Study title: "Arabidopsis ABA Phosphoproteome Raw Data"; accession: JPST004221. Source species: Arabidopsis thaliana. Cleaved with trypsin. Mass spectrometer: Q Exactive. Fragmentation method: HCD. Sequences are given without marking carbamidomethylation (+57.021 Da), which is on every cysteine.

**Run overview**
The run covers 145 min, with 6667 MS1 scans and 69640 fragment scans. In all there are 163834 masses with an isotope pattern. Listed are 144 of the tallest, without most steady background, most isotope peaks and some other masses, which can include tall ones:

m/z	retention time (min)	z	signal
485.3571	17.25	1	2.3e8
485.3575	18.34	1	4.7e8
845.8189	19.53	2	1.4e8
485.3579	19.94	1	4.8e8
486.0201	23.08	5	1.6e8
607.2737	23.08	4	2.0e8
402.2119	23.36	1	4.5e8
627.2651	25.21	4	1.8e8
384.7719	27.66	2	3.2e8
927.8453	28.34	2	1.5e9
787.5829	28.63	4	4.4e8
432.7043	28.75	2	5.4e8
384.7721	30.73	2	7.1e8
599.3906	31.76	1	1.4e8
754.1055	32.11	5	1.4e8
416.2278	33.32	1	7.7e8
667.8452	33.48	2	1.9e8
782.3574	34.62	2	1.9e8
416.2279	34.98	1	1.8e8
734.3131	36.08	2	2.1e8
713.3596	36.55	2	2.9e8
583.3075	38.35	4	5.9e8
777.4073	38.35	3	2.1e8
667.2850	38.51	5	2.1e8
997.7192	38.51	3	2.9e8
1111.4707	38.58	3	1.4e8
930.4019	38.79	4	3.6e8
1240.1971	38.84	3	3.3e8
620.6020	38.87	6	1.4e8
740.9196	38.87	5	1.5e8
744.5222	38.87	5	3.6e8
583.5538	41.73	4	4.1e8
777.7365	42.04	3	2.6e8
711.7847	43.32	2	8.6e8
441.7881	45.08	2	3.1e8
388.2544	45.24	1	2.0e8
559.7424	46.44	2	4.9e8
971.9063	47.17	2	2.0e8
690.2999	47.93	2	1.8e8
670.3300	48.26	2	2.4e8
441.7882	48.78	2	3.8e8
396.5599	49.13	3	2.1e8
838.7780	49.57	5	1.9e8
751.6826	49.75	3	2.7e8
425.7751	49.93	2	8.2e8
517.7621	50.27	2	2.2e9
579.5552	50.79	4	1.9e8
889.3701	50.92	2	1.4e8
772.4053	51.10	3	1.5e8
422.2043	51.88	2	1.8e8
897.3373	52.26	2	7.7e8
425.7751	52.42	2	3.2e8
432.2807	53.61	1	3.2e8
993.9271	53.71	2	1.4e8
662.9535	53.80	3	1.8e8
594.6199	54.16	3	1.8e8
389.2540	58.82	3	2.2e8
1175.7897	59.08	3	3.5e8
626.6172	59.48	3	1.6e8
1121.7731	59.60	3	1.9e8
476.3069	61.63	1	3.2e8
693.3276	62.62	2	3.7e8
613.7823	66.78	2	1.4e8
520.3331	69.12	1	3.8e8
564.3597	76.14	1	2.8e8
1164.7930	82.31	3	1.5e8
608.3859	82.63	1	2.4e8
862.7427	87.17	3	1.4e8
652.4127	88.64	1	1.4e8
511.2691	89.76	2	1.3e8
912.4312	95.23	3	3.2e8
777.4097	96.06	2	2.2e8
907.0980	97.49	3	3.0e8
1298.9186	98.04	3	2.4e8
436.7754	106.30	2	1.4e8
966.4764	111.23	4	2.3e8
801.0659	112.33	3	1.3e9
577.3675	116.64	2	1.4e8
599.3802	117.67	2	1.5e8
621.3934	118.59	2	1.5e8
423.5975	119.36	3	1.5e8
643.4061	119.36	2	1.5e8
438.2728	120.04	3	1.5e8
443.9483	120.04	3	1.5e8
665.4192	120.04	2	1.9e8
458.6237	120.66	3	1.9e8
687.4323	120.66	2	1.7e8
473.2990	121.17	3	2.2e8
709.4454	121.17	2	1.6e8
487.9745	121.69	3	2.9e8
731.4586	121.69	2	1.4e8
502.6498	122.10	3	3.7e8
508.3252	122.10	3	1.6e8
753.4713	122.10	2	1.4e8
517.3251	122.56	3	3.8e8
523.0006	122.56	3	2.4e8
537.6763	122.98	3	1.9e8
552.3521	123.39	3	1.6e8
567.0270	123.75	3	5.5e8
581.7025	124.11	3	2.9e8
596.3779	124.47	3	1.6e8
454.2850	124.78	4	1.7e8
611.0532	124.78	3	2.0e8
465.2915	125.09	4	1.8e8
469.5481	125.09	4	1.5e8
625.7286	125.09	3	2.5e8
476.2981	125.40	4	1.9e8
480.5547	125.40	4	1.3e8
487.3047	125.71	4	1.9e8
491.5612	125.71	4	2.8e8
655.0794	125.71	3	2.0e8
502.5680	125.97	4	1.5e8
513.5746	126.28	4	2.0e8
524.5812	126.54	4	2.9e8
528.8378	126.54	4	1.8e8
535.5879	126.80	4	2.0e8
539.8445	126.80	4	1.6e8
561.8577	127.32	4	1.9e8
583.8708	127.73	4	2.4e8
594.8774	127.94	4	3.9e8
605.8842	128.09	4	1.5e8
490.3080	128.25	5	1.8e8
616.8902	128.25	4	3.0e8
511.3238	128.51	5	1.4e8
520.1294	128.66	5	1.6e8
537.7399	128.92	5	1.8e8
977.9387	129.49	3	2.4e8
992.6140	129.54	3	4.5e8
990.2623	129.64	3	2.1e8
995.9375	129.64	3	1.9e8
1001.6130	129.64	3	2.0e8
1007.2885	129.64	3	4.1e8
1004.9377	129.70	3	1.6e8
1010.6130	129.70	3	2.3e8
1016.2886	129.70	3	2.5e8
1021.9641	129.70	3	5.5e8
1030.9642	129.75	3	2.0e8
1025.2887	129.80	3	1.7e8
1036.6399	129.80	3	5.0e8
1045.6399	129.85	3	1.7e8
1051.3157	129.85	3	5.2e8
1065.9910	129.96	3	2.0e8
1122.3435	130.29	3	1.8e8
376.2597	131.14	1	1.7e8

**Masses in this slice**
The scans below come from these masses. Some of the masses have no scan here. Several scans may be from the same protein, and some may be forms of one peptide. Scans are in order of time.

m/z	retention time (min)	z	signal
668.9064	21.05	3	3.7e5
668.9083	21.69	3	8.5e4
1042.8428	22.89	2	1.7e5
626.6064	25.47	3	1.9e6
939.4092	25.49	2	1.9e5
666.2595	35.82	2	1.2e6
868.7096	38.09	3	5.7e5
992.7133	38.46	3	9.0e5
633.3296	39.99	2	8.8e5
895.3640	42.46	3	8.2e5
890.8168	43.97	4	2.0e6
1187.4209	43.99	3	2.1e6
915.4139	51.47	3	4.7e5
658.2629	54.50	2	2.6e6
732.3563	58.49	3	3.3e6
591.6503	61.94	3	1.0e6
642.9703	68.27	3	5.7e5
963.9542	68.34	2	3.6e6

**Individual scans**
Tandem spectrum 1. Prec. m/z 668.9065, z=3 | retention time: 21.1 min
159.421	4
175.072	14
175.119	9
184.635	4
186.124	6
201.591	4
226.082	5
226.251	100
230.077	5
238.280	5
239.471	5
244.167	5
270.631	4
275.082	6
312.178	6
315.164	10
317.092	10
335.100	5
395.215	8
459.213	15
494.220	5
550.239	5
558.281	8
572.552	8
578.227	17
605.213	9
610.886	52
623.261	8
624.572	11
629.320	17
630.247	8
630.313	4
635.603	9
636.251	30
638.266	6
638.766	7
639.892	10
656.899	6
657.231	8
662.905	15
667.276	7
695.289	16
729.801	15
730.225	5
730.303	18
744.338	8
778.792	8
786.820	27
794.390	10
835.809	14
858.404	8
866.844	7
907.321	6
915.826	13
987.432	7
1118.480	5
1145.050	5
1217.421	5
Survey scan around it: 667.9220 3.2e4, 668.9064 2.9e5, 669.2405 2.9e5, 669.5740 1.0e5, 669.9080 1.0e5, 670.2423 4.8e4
Candidate sequences:
* SSCNS(ph)GSEEENDAVM(ox)HR | 90%
* SSCNSGS(ph)EEENDAVM(ox)HR | 10%
Same sequence; the site is what is uncertain.
Protein: At4g01000 (At4g01000, Q9SV28)
What each peak is for the first candidate:
m/z 175.119: y_1+
m/z 312.178: y_2+
m/z 459.213: y_3+
m/z 558.281: y_4+
m/z 629.320: y_5+
m/z 315.164: y_5++
m/z 987.432: y_8+
m/z 494.220: y_8++
m/z 623.261: y_10++
m/z 695.289: y_12++
m/z 778.792: y_13++
m/z 835.809: y_14++
m/z 915.826: y_15++
m/z 610.886: y_15+++
m/z 175.072: b_2+
m/z 335.100: b_3+
m/z 395.215: y_3-CH4SO+
m/z 794.390: y_7-CH4SO+
m/z 729.801: y_13-H3PO4++
m/z 786.820: y_14-H3PO4++
m/z 866.844: y_15-H3PO4++
m/z 907.321: y_15-NH3++
m/z 317.092: b_3-H2O+
m/z 636.251: precursor-H3PO4+++
m/z 662.905: precursor-H2O+++
m/z 230.077: internal ND
m/z 275.082: internal CN
m/z 730.303: y_13-H3PO4++ 13C

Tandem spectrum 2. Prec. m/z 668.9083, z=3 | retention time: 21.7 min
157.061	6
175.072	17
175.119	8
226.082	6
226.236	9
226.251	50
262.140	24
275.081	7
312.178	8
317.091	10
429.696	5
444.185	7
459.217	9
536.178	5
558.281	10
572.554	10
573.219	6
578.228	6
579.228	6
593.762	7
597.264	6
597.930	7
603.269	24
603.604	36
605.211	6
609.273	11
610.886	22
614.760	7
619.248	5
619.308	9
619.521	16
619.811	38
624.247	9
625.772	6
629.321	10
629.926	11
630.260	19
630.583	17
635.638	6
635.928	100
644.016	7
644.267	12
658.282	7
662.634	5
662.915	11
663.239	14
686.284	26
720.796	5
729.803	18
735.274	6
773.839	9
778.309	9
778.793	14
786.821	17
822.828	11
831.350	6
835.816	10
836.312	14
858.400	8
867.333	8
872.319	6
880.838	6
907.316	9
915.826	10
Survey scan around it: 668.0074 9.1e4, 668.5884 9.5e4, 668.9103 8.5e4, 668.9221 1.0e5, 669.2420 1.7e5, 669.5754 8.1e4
Same precursor as scan 1. A modification may sit on another residue here, which would move the fragments between the two sites. Recurring here: that scan's y_2+, y_3+, y_4+, y_5+, y_13++, y_14++, y_15++ and y_15+++.
Candidate sequences:
* SSCNSGS(ph)EEENDAVM(ox)HR | 99%
Protein: At4g01000 (At4g01000, Q9SV28)
What each peak is:
m/z 175.119: y_1+
m/z 312.178: y_2+
m/z 459.217: y_3+
m/z 558.281: y_4+
m/z 629.321: y_5+
m/z 858.400: y_7+
m/z 429.696: y_7++
m/z 735.274: y_12++
m/z 778.793: y_13++
m/z 835.816: y_14++
m/z 915.826: y_15++
m/z 610.886: y_15+++
m/z 175.072: b_2+
m/z 536.178: b_5+
m/z 686.284: y_12-H3PO4++
m/z 729.803: y_13-H3PO4++
m/z 786.821: y_14-H3PO4++
m/z 907.316: y_15-NH3++
m/z 157.061: b_2-H2O+
m/z 317.091: b_3-H2O+
m/z 663.239: precursor-NH3+++
m/z 836.312: y_14++ 13C

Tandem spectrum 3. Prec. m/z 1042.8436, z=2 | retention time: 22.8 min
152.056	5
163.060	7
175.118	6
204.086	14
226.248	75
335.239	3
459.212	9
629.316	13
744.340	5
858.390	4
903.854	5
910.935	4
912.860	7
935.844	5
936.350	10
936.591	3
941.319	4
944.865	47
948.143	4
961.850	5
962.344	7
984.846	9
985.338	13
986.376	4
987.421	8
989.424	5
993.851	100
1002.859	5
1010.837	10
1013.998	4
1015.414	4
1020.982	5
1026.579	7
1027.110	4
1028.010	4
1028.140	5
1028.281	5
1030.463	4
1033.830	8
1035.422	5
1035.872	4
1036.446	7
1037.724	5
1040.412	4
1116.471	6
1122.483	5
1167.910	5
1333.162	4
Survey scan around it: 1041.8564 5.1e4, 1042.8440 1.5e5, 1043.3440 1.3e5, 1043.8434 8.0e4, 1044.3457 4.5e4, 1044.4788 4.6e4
Candidate sequences:
* S(ph)SCNSGS(ph)EEENDAVM(ox)HR | 30%
* S(ph)SCNS(ph)GSEEENDAVM(ox)HR | 20%
* S(ph)S(ph)CNSGSEEENDAVM(ox)HR | 15%
* SS(ph)CNSGS(ph)EEENDAVM(ox)HR | 15%
Same sequence; the site is what is uncertain.
Protein: At4g01000 (At4g01000, Q9SV28), if the peptide is right
What each peak is for the first candidate:
m/z 175.118: y_1+
m/z 459.212: y_3+
m/z 629.316: y_5+
m/z 744.340: y_6+
m/z 858.390: y_7+
m/z 987.421: y_8+
m/z 1116.471: y_9+
m/z 993.851: precursor-H3PO4++
m/z 1010.837: precursor-CH4SO++
m/z 1033.830: precursor-H2O++

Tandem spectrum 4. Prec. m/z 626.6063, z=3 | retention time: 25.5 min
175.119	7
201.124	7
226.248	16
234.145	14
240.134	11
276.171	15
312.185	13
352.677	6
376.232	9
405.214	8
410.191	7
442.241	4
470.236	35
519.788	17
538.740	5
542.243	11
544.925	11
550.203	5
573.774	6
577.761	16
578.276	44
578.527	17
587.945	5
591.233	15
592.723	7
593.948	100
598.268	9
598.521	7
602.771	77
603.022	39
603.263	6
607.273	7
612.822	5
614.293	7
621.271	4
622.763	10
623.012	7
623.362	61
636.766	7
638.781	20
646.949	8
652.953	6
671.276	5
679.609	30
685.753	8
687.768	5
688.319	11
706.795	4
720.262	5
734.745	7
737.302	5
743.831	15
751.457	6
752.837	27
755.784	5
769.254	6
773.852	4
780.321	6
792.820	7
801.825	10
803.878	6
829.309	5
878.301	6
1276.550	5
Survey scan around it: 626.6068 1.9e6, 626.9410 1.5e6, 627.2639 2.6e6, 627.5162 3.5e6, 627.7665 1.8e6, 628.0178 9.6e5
Candidate sequences:
* FKEVAES(ph)EEEKEESK | 85%
Protein: Ran-binding protein 1 homolog b (RANBP1B, Q8RWG8) (or a close relative)
What each peak is:
m/z 234.145: y_2+
m/z 687.768: y_11++
m/z 737.302: y_12++
m/z 801.825: y_13++
m/z 276.171: b_2+
m/z 405.214: b_3+
m/z 538.740: y_9-H3PO4++
m/z 603.263: y_10-H3PO4++
m/z 1276.550: y_11-H3PO4+
m/z 638.781: y_11-H3PO4++
m/z 688.319: y_12-H3PO4++
m/z 752.837: y_13-H3PO4++
m/z 792.820: y_13-H2O++
m/z 773.852: b_13-H3PO4++
m/z 593.948: precursor-H3PO4+++

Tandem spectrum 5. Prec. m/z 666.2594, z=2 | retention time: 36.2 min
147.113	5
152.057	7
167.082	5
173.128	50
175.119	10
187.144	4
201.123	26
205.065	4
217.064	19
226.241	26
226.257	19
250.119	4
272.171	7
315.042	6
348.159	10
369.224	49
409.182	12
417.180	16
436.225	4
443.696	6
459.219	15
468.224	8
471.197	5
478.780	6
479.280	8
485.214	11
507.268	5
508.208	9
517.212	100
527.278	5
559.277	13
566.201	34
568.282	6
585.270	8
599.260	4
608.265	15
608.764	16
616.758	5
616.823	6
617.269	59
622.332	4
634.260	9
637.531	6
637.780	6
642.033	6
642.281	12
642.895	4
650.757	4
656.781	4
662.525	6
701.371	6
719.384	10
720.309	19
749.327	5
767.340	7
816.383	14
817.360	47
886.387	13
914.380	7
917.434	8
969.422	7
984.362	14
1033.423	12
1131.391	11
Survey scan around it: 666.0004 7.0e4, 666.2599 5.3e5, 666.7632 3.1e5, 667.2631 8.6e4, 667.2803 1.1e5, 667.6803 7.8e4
Candidate sequences:
* TVM(ox)S(ph)PPSS(ph)PPR | 90%
* TVM(ox)S(ph)PPS(ph)SPPR | 10%
Same sequence; the site is what is uncertain.
Protein: Phospholipase A I (PLA1, F4HX15)
What each peak is for the first candidate:
m/z 175.119: y_1+
m/z 272.171: y_2+
m/z 369.224: y_3+
m/z 720.309: y_6+
m/z 817.360: y_7+
m/z 409.182: y_7++
m/z 984.362: y_8+
m/z 1131.391: y_9+
m/z 566.201: y_9++
m/z 201.123: b_2+
m/z 348.159: b_3+
m/z 622.332: y_6-H3PO4+
m/z 719.384: y_7-H3PO4+
m/z 886.387: y_8-H3PO4+
m/z 443.696: y_8-H3PO4++
m/z 1033.423: y_9-H3PO4+
m/z 517.212: y_9-H3PO4++
m/z 417.180: b_4-H3PO4+
m/z 173.128: a_2+
m/z 617.269: precursor-H3PO4++
m/z 634.260: precursor-CH4SO++
m/z 315.042: internal M(ox)S(ph)

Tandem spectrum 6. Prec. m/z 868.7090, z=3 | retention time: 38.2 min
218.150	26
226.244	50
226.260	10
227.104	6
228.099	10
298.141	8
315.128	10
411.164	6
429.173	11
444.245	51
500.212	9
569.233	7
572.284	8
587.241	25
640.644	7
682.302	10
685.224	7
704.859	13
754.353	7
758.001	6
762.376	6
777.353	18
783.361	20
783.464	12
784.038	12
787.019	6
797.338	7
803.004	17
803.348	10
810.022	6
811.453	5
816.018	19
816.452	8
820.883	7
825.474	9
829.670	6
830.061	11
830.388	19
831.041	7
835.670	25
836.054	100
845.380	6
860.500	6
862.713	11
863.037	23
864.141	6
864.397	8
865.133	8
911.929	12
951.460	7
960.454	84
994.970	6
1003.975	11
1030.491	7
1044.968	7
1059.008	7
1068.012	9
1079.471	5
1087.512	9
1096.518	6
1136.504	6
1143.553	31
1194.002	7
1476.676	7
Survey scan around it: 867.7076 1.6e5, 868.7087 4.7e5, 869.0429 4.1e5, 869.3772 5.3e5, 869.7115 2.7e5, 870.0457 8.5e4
Candidate sequences:
* SASSGGAS(ph)PPSDDHKPDDTASIPEAK | 70%
* S(ph)ASSGGASPPSDDHKPDDTASIPEAK | 10%
Same sequence; the site is what is uncertain.
Protein: LIM domain-containing protein PLIM2a (PLIM2A, O80839)
What each peak is for the first candidate:
m/z 218.150: y_2+
m/z 444.245: y_4+
m/z 816.452: y_8+
m/z 1143.553: y_11+
m/z 572.284: y_11++
m/z 704.859: y_13++
m/z 762.376: y_14++
m/z 911.929: y_17++
m/z 960.454: y_18++
m/z 1079.471: y_20++
m/z 1136.504: y_22++
m/z 816.018: y_24+++
m/z 685.224: b_8+
m/z 1194.002: b_24++
m/z 951.460: y_18-H2O++
m/z 994.970: y_19-H3PO4++
m/z 1030.491: y_20-H3PO4++
m/z 1059.008: y_21-H3PO4++
m/z 1087.512: y_22-H3PO4++
m/z 228.099: b_3-H2O+
m/z 315.128: b_4-H2O+
m/z 429.173: b_6-H2O+
m/z 500.212: b_7-H2O+
m/z 587.241: b_8-H3PO4+
m/z 682.302: b_15-H3PO4++
m/z 836.054: precursor-H3PO4+++
m/z 862.713: precursor-H2O+++
m/z 863.037: precursor-NH3+++
m/z 227.104: internal PE
m/z 298.141: internal PEA

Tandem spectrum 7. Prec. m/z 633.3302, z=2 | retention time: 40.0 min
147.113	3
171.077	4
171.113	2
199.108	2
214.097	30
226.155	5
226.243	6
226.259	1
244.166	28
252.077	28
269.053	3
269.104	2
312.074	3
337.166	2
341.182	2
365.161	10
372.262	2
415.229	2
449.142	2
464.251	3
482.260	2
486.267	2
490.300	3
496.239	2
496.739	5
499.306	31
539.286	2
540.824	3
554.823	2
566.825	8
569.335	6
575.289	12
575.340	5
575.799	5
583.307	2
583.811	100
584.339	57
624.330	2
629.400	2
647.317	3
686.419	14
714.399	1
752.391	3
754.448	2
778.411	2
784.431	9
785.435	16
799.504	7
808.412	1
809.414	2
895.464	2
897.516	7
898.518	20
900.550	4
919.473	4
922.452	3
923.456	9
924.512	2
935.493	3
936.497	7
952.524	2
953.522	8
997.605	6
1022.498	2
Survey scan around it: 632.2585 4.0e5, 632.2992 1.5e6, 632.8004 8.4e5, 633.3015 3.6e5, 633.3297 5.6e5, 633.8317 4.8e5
Candidate sequences:
* ST(ph)PTLGGSLKPK | 80%
* S(ph)TPTLGGSLKPK | 15%
Same sequence; the site is what is uncertain.
Protein: HSP20-like chaperones superfamily protein (SLI1, Q9S732)
What each peak is for the first candidate:
m/z 147.113: y_1+
m/z 244.166: y_2+
m/z 372.262: y_3+
m/z 629.400: y_6+
m/z 686.419: y_7+
m/z 799.504: y_8+
m/z 900.550: y_9+
m/z 997.605: y_10+
m/z 499.306: y_10++
m/z 269.053: b_2+
m/z 1022.498: b_10+
m/z 226.155: y_2-H2O+
m/z 490.300: y_10-H2O++
m/z 540.824: y_11-H3PO4++
m/z 171.077: b_2-H3PO4+
m/z 449.142: b_4-H2O+
m/z 482.260: b_5-H3PO4+
m/z 539.286: b_6-H3PO4+
m/z 924.512: b_10-H3PO4+
m/z 584.339: precursor-H3PO4++

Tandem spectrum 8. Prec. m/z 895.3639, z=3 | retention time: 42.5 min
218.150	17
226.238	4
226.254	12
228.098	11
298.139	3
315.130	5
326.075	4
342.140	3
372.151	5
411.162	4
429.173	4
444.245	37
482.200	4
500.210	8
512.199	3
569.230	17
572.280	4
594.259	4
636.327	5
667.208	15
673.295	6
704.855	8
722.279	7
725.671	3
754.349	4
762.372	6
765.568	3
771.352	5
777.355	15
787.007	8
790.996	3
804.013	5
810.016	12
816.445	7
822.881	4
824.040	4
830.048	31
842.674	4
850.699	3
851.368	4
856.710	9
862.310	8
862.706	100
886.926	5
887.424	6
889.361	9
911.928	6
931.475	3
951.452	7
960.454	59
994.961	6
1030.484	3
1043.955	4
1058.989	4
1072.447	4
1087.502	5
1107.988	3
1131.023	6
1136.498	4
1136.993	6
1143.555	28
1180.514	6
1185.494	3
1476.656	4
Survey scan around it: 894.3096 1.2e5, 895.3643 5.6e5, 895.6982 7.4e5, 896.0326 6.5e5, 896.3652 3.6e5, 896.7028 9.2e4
Candidate sequences:
* S(ph)ASSGGAS(ph)PPSDDHKPDDTASIPEAK | 65%
* SAS(ph)SGGAS(ph)PPSDDHKPDDTASIPEAK | 30%
Same sequence; the site is what is uncertain.
Protein: LIM domain-containing protein PLIM2a (PLIM2A, O80839)
What each peak is for the first candidate:
m/z 218.150: y_2+
m/z 444.245: y_4+
m/z 816.445: y_8+
m/z 931.475: y_9+
m/z 1143.555: y_11+
m/z 572.280: y_11++
m/z 636.327: y_12++
m/z 704.855: y_13++
m/z 762.372: y_14++
m/z 911.928: y_17++
m/z 960.454: y_18++
m/z 1043.955: y_19++
m/z 1107.988: y_21++
m/z 1136.498: y_22++
m/z 787.007: y_23+++
m/z 326.075: b_3+
m/z 951.452: y_18-H2O++
m/z 994.961: y_19-H3PO4++
m/z 1030.484: y_20-H3PO4++
m/z 1058.989: y_21-H3PO4++
m/z 1087.502: y_22-H3PO4++
m/z 1131.023: y_23-H3PO4++
m/z 228.098: b_3-H3PO4+
m/z 315.130: b_4-H3PO4+
m/z 372.151: b_5-H3PO4+
m/z 429.173: b_6-H3PO4+
m/z 500.210: b_7-H3PO4+
m/z 667.208: b_8-H3PO4+
m/z 722.279: b_15-H3PO4++
m/z 862.706: precursor-H3PO4+++
m/z 889.361: precursor-H2O+++
m/z 298.139: internal PEA
m/z 512.199: internal PPSDD
m/z 1136.993: y_22++ 13C

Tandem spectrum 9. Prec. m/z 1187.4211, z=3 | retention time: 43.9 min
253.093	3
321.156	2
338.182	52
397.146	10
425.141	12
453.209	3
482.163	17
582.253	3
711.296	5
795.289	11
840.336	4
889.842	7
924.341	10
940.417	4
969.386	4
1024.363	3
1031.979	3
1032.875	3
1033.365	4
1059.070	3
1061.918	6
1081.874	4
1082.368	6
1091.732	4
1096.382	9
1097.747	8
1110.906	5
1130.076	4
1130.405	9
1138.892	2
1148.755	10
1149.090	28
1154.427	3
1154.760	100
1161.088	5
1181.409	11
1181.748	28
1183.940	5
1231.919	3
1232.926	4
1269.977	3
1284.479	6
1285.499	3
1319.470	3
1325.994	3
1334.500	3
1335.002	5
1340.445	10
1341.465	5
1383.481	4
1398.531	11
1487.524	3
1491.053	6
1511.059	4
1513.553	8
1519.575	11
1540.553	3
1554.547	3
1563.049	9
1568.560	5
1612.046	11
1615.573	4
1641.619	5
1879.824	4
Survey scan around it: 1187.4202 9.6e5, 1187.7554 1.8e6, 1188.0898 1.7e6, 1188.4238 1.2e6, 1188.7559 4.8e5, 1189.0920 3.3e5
Candidate sequences:
* GDDHGPTDEGDEDFQS(ph)HQDNGEEEEEEDYR | 99%
Protein: Guanylate-binding family protein (GBPL3, F4KG14)
What each peak is:
m/z 338.182: y_2+
m/z 453.209: y_3+
m/z 582.253: y_4+
m/z 711.296: y_5+
m/z 840.336: y_6+
m/z 969.386: y_7+
m/z 1284.479: y_10+
m/z 1398.531: y_11+
m/z 1513.553: y_12+
m/z 1641.619: y_13+
m/z 889.842: y_14++
m/z 1110.906: y_17++
m/z 1232.926: y_19++
m/z 1383.481: y_22++
m/z 1568.560: y_26++
m/z 1091.732: y_27+++
m/z 1130.076: y_28+++
m/z 425.141: b_4+
m/z 482.163: b_5+
m/z 795.289: b_8+
m/z 924.341: b_9+
m/z 1096.382: b_11+
m/z 1340.445: b_13+
m/z 1487.524: b_14+
m/z 1615.573: b_15+
m/z 1024.363: b_18++
m/z 1081.874: b_19++
m/z 1138.892: b_20++
m/z 1231.919: b_22++
m/z 1554.547: b_27++
m/z 1612.046: b_28++
m/z 321.156: y_2-NH3+
m/z 1061.918: y_17-H3PO4++
m/z 1183.940: y_19-H3PO4++
m/z 1269.977: y_21-H3PO4++
m/z 1334.500: y_22-H3PO4++
m/z 1491.053: y_25-H3PO4++
m/z 1519.575: y_26-H3PO4++
m/z 1032.875: b_19-H3PO4++
m/z 1563.049: b_28-H3PO4++
m/z 397.146: a_4+
m/z 1154.760: precursor-H3PO4+++
m/z 1181.409: precursor-H2O+++
m/z 1181.748: precursor-NH3+++
m/z 253.093: internal DH
m/z 1082.368: b_19++ 13C
m/z 1130.405: y_28+++ 13C
m/z 1335.002: y_22-H3PO4++ 13C

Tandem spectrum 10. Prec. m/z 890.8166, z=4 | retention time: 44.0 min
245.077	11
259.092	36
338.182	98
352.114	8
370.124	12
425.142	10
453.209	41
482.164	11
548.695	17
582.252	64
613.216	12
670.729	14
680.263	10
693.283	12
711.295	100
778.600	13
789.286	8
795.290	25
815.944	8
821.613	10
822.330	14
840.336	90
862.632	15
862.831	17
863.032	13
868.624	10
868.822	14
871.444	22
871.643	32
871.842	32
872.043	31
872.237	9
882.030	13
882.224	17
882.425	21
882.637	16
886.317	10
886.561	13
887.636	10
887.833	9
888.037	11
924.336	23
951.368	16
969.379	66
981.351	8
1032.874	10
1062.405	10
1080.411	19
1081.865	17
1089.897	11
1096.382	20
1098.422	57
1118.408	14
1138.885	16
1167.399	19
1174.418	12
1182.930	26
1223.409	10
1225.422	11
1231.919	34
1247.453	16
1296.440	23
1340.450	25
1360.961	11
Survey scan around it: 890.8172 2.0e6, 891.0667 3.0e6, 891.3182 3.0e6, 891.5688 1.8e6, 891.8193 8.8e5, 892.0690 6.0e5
Same neutral mass as scan 9, in a different charge state and at about the same time. Recurring here: scan 9's b_20++, b_22++, y_2+, y_3+, y_4+, y_5+, y_6+ and y_7+.
Candidate sequences:
* GDDHGPTDEGDEDFQS(ph)HQDNGEEEEEEDYR | 99%
Protein: Guanylate-binding family protein (GBPL3, F4KG14)
What each peak is:
m/z 338.182: y_2+
m/z 453.209: y_3+
m/z 582.252: y_4+
m/z 711.295: y_5+
m/z 840.336: y_6+
m/z 969.379: y_7+
m/z 1098.422: y_8+
m/z 425.142: b_4+
m/z 482.164: b_5+
m/z 680.263: b_7+
m/z 795.290: b_8+
m/z 924.336: b_9+
m/z 981.351: b_10+
m/z 1096.382: b_11+
m/z 548.695: b_11++
m/z 1225.422: b_12+
m/z 613.216: b_12++
m/z 1340.450: b_13+
m/z 670.729: b_13++
m/z 1081.865: b_19++
m/z 1138.885: b_20++
m/z 1167.399: b_21++
m/z 778.600: b_21+++
m/z 1231.919: b_22++
m/z 821.613: b_22+++
m/z 1296.440: b_23++
m/z 1360.961: b_24++
m/z 693.283: y_5-H2O+
m/z 822.330: y_6-H2O+
m/z 951.368: y_7-H2O+
m/z 1080.411: y_8-H2O+
m/z 1032.874: b_19-H3PO4++
m/z 1089.897: b_20-H3PO4++
m/z 1118.408: b_21-H3PO4++
m/z 1182.930: b_22-H3PO4++
m/z 1223.409: b_22-NH3++
m/z 1247.453: b_23-H3PO4++
m/z 886.317: precursor-H2O++++
m/z 886.561: precursor-NH3++++
m/z 245.077: internal DE
m/z 259.092: internal EE

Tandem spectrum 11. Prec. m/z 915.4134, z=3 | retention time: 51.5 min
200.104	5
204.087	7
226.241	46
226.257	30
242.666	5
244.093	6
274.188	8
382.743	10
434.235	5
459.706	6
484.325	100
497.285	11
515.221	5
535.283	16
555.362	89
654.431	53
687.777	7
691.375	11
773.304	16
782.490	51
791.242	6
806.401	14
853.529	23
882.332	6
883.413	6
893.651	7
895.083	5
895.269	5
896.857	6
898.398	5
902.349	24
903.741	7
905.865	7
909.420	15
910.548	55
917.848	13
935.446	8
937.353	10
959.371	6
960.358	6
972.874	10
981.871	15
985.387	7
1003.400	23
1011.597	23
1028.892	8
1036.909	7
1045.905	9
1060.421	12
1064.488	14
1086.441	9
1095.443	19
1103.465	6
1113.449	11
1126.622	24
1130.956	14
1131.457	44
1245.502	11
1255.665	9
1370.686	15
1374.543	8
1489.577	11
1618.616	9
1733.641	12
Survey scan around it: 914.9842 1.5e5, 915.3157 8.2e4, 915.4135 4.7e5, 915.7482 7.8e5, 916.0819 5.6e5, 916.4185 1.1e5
Candidate sequences:
* ENRDEEETGANEDEDTGAQVAPIVR | 99%
Protein: Ran-binding protein 1 homolog b (RANBP1B, Q8RWG8)
What each peak is:
m/z 274.188: y_2+
m/z 484.325: y_4+
m/z 242.666: y_4++
m/z 555.362: y_5+
m/z 654.431: y_6+
m/z 782.490: y_7+
m/z 853.529: y_8+
m/z 910.548: y_9+
m/z 1011.597: y_10+
m/z 1126.622: y_11+
m/z 1255.665: y_12+
m/z 1370.686: y_13+
m/z 244.093: b_2+
m/z 515.221: b_4+
m/z 773.304: b_6+
m/z 902.349: b_7+
m/z 1003.400: b_8+
m/z 1060.421: b_9+
m/z 1131.457: b_10+
m/z 1245.502: b_11+
m/z 1374.543: b_12+
m/z 687.777: b_12++
m/z 1489.577: b_13+
m/z 1618.616: b_14+
m/z 1733.641: b_15+
m/z 917.848: b_16++
m/z 981.871: b_18++
m/z 1045.905: b_19++
m/z 1095.443: b_20++
m/z 1130.956: b_21++
m/z 985.387: b_8-H2O+
m/z 1113.449: b_10-H2O+
m/z 937.353: b_17-H2O++
m/z 972.874: b_18-H2O++
m/z 1036.909: b_19-H2O++
m/z 1086.441: b_20-H2O++
m/z 1103.465: a_10+
m/z 200.104: internal AQ

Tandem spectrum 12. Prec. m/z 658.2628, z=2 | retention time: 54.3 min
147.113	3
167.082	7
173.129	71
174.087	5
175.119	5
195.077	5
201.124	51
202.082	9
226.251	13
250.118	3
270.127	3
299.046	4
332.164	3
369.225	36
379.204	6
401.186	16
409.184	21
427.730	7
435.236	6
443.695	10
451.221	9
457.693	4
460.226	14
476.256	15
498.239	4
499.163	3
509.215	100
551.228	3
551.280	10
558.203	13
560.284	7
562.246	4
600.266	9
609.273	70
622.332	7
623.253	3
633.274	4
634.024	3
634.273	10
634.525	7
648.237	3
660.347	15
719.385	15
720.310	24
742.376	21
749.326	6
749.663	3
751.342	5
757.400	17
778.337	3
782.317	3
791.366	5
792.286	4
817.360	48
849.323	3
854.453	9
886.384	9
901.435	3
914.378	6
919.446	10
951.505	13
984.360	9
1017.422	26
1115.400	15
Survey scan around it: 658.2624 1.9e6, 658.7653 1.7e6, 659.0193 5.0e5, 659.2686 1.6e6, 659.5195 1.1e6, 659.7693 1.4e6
Against scan 5, this peptide measures about 15.99 Da lighter. The peaks in common include that scan's b_2+, y_1+, y_3+, y_6+, y_7+, y_7++ and y_8+. Moved by the same mass, divided by the ion's charge: that scan's b_3+ to 332.164, y_9+ to 1115.400, y_9++ to 558.203.
Candidate sequences:
* TVMS(ph)PPSS(ph)PPR | 80%
* TVMS(ph)PPS(ph)SPPR | 15%
Same sequence; the site is what is uncertain.
Protein: Phospholipase A I (PLA1, F4HX15)
What each peak is for the first candidate:
m/z 175.119: y_1+
m/z 369.225: y_3+
m/z 623.253: y_5+
m/z 720.310: y_6+
m/z 817.360: y_7+
m/z 409.184: y_7++
m/z 984.360: y_8+
m/z 1115.400: y_9+
m/z 558.203: y_9++
m/z 201.124: b_2+
m/z 332.164: b_3+
m/z 499.163: b_4+
m/z 622.332: y_6-H3PO4+
m/z 719.385: y_7-H3PO4+
m/z 886.384: y_8-H3PO4+
m/z 443.695: y_8-H3PO4++
m/z 1017.422: y_9-H3PO4+
m/z 509.215: y_9-H3PO4++
m/z 401.186: b_4-H3PO4+
m/z 498.239: b_5-H3PO4+
m/z 849.323: b_8-H3PO4+
m/z 173.129: a_2+
m/z 609.273: precursor-H3PO4++
m/z 299.046: internal MS(ph)

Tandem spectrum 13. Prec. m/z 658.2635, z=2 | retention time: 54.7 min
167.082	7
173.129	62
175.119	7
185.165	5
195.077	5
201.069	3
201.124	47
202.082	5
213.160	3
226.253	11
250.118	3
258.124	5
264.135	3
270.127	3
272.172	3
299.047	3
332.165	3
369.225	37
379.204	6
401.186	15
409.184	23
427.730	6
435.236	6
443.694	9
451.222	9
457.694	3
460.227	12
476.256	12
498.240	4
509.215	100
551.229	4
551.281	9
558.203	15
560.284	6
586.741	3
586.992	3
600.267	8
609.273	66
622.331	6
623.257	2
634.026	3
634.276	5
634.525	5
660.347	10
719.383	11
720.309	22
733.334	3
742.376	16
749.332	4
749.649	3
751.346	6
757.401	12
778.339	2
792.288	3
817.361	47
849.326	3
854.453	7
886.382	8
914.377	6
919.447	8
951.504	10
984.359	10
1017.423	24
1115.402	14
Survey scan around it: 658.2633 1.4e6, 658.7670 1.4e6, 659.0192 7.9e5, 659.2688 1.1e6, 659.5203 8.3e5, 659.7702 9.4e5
Against scan 5, this peptide measures about 15.99 Da lighter. The peaks in common include scan 5's b_2+, y_1+, y_2+, y_3+, y_6+, y_7+, y_7++ and y_8+. Shifted by that mass, divided by the ion's charge: scan 5's b_3+ to 332.165, y_9+ to 1115.402, y_9++ to 558.203.
Candidate sequences:
* TVMS(ph)PPSS(ph)PPR | 80%
* TVMS(ph)PPS(ph)SPPR | 20%
Same sequence; the site is what is uncertain.
Protein: Phospholipase A I (PLA1, F4HX15)
What each peak is for the first candidate:
m/z 175.119: y_1+
m/z 272.172: y_2+
m/z 369.225: y_3+
m/z 623.257: y_5+
m/z 720.309: y_6+
m/z 817.361: y_7+
m/z 409.184: y_7++
m/z 984.359: y_8+
m/z 1115.402: y_9+
m/z 558.203: y_9++
m/z 201.124: b_2+
m/z 332.165: b_3+
m/z 622.331: y_6-H3PO4+
m/z 719.383: y_7-H3PO4+
m/z 886.382: y_8-H3PO4+
m/z 443.694: y_8-H3PO4++
m/z 1017.423: y_9-H3PO4+
m/z 509.215: y_9-H3PO4++
m/z 401.186: b_4-H3PO4+
m/z 498.240: b_5-H3PO4+
m/z 849.326: b_8-H3PO4+
m/z 173.129: a_2+
m/z 609.273: precursor-H3PO4++
m/z 299.047: internal MS(ph)

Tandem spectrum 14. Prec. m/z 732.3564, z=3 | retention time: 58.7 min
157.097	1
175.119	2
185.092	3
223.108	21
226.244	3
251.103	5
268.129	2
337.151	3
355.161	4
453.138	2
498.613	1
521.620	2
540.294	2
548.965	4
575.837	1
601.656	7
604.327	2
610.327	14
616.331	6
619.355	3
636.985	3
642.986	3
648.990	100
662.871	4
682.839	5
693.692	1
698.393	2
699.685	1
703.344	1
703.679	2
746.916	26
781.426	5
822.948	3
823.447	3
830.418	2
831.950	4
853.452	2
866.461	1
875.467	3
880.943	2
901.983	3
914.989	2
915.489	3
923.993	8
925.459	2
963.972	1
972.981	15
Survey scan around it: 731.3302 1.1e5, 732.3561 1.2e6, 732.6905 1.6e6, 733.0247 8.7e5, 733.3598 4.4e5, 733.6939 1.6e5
Candidate sequences:
* SYPSTS(ph)PASSSAVTGPPRPIR | 99%
Protein: Guanylate-binding family protein (GBPL3, F4KG14)
What each peak is:
m/z 175.119: y_1+
m/z 575.837: y_11++
m/z 619.355: y_12++
m/z 662.871: y_13++
m/z 698.393: y_14++
m/z 746.916: y_15++
m/z 830.418: y_16++
m/z 880.943: y_17++
m/z 972.981: y_19++
m/z 648.990: y_19+++
m/z 703.344: y_20+++
m/z 251.103: b_2+
m/z 781.426: y_16-H3PO4++
m/z 831.950: y_17-H3PO4++
m/z 875.467: y_18-H3PO4++
m/z 923.993: y_19-H3PO4++
m/z 963.972: y_19-H2O++
m/z 223.108: a_2+
m/z 453.138: internal PSTS(ph)
m/z 703.679: y_20+++ 13C

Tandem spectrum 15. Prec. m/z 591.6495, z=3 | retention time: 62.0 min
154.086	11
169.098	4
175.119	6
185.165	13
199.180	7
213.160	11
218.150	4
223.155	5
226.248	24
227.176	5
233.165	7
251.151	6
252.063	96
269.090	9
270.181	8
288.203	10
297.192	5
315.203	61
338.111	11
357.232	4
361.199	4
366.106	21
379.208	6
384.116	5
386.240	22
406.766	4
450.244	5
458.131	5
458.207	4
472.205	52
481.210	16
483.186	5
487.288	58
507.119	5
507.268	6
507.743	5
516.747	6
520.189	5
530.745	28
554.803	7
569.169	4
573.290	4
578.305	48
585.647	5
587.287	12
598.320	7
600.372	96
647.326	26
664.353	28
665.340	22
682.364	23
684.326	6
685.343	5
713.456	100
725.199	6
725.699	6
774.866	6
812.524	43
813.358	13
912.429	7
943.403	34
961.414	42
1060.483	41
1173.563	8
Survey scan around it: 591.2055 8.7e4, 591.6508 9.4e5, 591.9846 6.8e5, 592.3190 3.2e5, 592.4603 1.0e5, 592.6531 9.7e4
Candidate sequences:
* LRNENNCLIDKLNR selected as M+1 | 25%
What each peak is:
m/z 175.119: y_1+
m/z 507.743: b_8++
m/z 585.647: precursor-NH3+++

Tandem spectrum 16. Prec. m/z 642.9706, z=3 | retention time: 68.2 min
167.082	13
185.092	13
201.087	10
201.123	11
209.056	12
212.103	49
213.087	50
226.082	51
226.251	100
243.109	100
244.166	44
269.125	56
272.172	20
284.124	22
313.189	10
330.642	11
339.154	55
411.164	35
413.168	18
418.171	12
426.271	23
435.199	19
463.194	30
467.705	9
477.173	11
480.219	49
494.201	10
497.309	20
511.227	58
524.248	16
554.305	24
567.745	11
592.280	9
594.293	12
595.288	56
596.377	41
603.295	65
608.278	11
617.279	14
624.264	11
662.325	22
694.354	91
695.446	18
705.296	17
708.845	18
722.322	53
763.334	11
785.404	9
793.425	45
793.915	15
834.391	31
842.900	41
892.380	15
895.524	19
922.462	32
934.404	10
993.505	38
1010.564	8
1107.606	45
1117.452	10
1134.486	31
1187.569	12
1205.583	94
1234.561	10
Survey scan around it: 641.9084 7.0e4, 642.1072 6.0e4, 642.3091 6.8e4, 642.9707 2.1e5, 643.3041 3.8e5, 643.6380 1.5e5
Candidate sequences:
* NQPGNPNPDAEVVALS(ph)PK | 99%
Protein: Protein indeterminate-domain 4, chloroplastic (IDD4, Q8GYC1)
What each peak is:
m/z 244.166: y_2+
m/z 411.164: y_3+
m/z 524.248: y_4+
m/z 595.288: y_5+
m/z 694.354: y_6+
m/z 793.425: y_7+
m/z 922.462: y_8+
m/z 993.505: y_9+
m/z 1205.583: y_11+
m/z 603.295: y_11++
m/z 708.845: y_13++
m/z 842.900: y_16++
m/z 243.109: b_2+
m/z 511.227: b_5+
m/z 608.278: b_6+
m/z 722.322: b_7+
m/z 934.404: b_9+
m/z 1134.486: b_11+
m/z 313.189: y_3-H3PO4+
m/z 426.271: y_4-H3PO4+
m/z 497.309: y_5-H3PO4+
m/z 596.377: y_6-H3PO4+
m/z 695.446: y_7-H3PO4+
m/z 895.524: y_9-H3PO4+
m/z 1107.606: y_11-H3PO4+
m/z 1187.569: y_11-H2O+
m/z 554.305: y_11-H3PO4++
m/z 594.293: y_11-H2O++
m/z 793.915: y_16-H3PO4++
m/z 834.391: y_16-NH3++
m/z 226.082: b_2-NH3+
m/z 494.201: b_5-NH3+
m/z 705.296: b_7-NH3+
m/z 1117.452: b_11-NH3+
m/z 185.092: internal PD-CO
m/z 201.087: internal AE
m/z 212.103: internal NP
m/z 213.087: internal PD
m/z 269.125: internal PGN
m/z 284.124: internal PDA
m/z 413.168: internal PDAE
m/z 480.219: internal PGNPN
m/z 624.264: internal PNPDAE

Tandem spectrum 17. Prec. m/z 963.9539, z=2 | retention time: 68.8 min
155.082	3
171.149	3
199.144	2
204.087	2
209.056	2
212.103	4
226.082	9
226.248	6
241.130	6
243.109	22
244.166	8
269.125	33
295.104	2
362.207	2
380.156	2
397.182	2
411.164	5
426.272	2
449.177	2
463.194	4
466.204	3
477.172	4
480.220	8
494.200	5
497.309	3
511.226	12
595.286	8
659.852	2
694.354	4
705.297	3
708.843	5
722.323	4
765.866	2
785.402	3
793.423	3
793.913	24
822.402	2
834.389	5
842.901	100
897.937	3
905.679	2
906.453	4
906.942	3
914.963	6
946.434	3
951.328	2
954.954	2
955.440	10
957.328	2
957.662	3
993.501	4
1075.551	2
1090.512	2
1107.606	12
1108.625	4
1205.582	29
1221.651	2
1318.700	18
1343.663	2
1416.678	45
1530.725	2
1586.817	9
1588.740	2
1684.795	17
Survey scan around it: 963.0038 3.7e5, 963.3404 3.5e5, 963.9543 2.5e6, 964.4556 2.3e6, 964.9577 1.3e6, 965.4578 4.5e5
Same neutral mass as scan 16, in a different charge state. Shared peaks include that scan's y_3+, y_5+, y_6+, y_7+, y_9+, y_11+, y_13++ and y_16++.
Candidate sequences:
* NQPGNPNPDAEVVALS(ph)PK | 99%
Protein: Protein indeterminate-domain 4, chloroplastic (IDD4, Q8GYC1)
What each peak is:
m/z 244.166: y_2+
m/z 411.164: y_3+
m/z 595.286: y_5+
m/z 694.354: y_6+
m/z 793.423: y_7+
m/z 993.501: y_9+
m/z 1205.582: y_11+
m/z 1416.678: y_13+
m/z 708.843: y_13++
m/z 1530.725: y_14+
m/z 765.866: y_14++
m/z 1684.795: y_16+
m/z 842.901: y_16++
m/z 243.109: b_2+
m/z 397.182: b_4+
m/z 511.226: b_5+
m/z 722.323: b_7+
m/z 426.272: y_4-H3PO4+
m/z 497.309: y_5-H3PO4+
m/z 1090.512: y_10-H2O+
m/z 1107.606: y_11-H3PO4+
m/z 1221.651: y_12-H3PO4+
m/z 1318.700: y_13-H3PO4+
m/z 659.852: y_13-H3PO4++
m/z 1586.817: y_16-H3PO4+
m/z 793.913: y_16-H3PO4++
m/z 834.389: y_16-NH3++
m/z 226.082: b_2-NH3+
m/z 380.156: b_4-NH3+
m/z 494.200: b_5-NH3+
m/z 705.297: b_7-NH3+
m/z 914.963: precursor-H3PO4++
m/z 954.954: precursor-H2O++
m/z 955.440: precursor-NH3++
m/z 155.082: internal PG
m/z 171.149: internal VV-CO
m/z 199.144: internal VV
m/z 212.103: internal NP
m/z 269.125: internal PGN
m/z 449.177: internal ALS(ph)P
m/z 480.220: internal PGNPN

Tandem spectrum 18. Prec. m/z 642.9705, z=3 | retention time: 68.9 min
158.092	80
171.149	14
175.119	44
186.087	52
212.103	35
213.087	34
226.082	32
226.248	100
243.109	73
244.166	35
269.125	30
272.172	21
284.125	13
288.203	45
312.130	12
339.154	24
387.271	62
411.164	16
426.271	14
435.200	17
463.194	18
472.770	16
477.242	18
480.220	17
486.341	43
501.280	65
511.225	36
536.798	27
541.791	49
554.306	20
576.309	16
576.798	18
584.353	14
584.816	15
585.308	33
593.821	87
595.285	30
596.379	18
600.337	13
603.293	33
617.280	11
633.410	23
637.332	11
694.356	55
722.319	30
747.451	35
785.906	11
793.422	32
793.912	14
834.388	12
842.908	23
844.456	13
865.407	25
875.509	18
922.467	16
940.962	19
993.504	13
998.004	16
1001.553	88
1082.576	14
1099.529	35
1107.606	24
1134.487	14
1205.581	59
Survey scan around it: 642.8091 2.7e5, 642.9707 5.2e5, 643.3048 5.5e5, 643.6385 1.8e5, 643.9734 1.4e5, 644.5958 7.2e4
Same precursor as scan 16. Shared peaks include that scan's y_5+, y_6+, y_7+, y_8+, y_9+, y_11+, y_11++ and y_16++.
Candidate sequences:
* NQPGNPNPDAEVVALS(ph)PK | 99%
Protein: Protein indeterminate-domain 4, chloroplastic (IDD4, Q8GYC1)
What each peak is:
m/z 244.166: y_2+
m/z 411.164: y_3+
m/z 595.285: y_5+
m/z 694.356: y_6+
m/z 793.422: y_7+
m/z 922.467: y_8+
m/z 993.504: y_9+
m/z 1205.581: y_11+
m/z 603.293: y_11++
m/z 842.908: y_16++
m/z 243.109: b_2+
m/z 511.225: b_5+
m/z 722.319: b_7+
m/z 1134.487: b_11+
m/z 426.271: y_4-H3PO4+
m/z 596.379: y_6-H3PO4+
m/z 1107.606: y_11-H3PO4+
m/z 554.306: y_11-H3PO4++
m/z 793.912: y_16-H3PO4++
m/z 834.388: y_16-NH3++
m/z 226.082: b_2-NH3+
m/z 269.125: internal PGN
m/z 284.125: internal PDA
m/z 480.220: internal PGNPN

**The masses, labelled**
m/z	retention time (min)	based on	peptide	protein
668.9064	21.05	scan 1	SSCNS(ph)GSEEENDAVM(ox)HR (site uncertain)	At4g01000 (Q9SV28)
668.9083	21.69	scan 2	SSCNSGS(ph)EEENDAVM(ox)HR	At4g01000 (Q9SV28)
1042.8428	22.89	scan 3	S(ph)SCNSGS(ph)EEENDAVM(ox)HR (only a guess)	At4g01000 (Q9SV28), if the peptide is right
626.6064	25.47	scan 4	FKEVAES(ph)EEEKEESK	RANBP1B (or a close relative)
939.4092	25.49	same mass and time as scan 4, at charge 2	FKEVAES(ph)EEEKEESK	RANBP1B (or a close relative)
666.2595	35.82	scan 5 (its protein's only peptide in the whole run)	TVM(ox)S(ph)PPSS(ph)PPR (site uncertain)	PLA1 (rests on one peptide)
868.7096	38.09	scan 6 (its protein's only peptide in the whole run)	SASSGGAS(ph)PPSDDHKPDDTASIPEAK (site uncertain)	PLIM2A (rests on one peptide)
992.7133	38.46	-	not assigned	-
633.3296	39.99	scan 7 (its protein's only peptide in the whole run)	ST(ph)PTLGGSLKPK (site uncertain)	SLI1 (rests on one peptide)
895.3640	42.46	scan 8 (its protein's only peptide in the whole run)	S(ph)ASSGGAS(ph)PPSDDHKPDDTASIPEAK (site uncertain)	PLIM2A (rests on one peptide)
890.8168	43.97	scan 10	GDDHGPTDEGDEDFQS(ph)HQDNGEEEEEEDYR	GBPL3
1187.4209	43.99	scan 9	GDDHGPTDEGDEDFQS(ph)HQDNGEEEEEEDYR	GBPL3
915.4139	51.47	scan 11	ENRDEEETGANEDEDTGAQVAPIVR	RANBP1B
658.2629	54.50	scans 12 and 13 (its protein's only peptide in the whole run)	TVMS(ph)PPSS(ph)PPR (site uncertain)	PLA1 (rests on one peptide)
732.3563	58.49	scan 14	SYPSTS(ph)PASSSAVTGPPRPIR	GBPL3
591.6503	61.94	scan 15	LRNENNCLIDKLNR selected as M+1 (only a guess)	-
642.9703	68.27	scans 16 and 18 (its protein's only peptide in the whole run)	NQPGNPNPDAEVVALS(ph)PK	IDD4 (rests on one peptide)
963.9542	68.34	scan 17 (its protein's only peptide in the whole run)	NQPGNPNPDAEVVALS(ph)PK	IDD4 (rests on one peptide)

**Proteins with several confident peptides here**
- Scans 4 and 11: 2 peptides of Ran-binding protein 1 homolog b (RANBP1B, Q8RWG8). These scans cover residues 11-35 and 155-169 of its 217 residues. 1 of the peptides could also come from a close relative.
- Scans 9, 10 and 14: 2 peptides of Guanylate-binding family protein (GBPL3, F4KG14). These scans cover residues 23-43 and 993-1022 of its 1082 residues.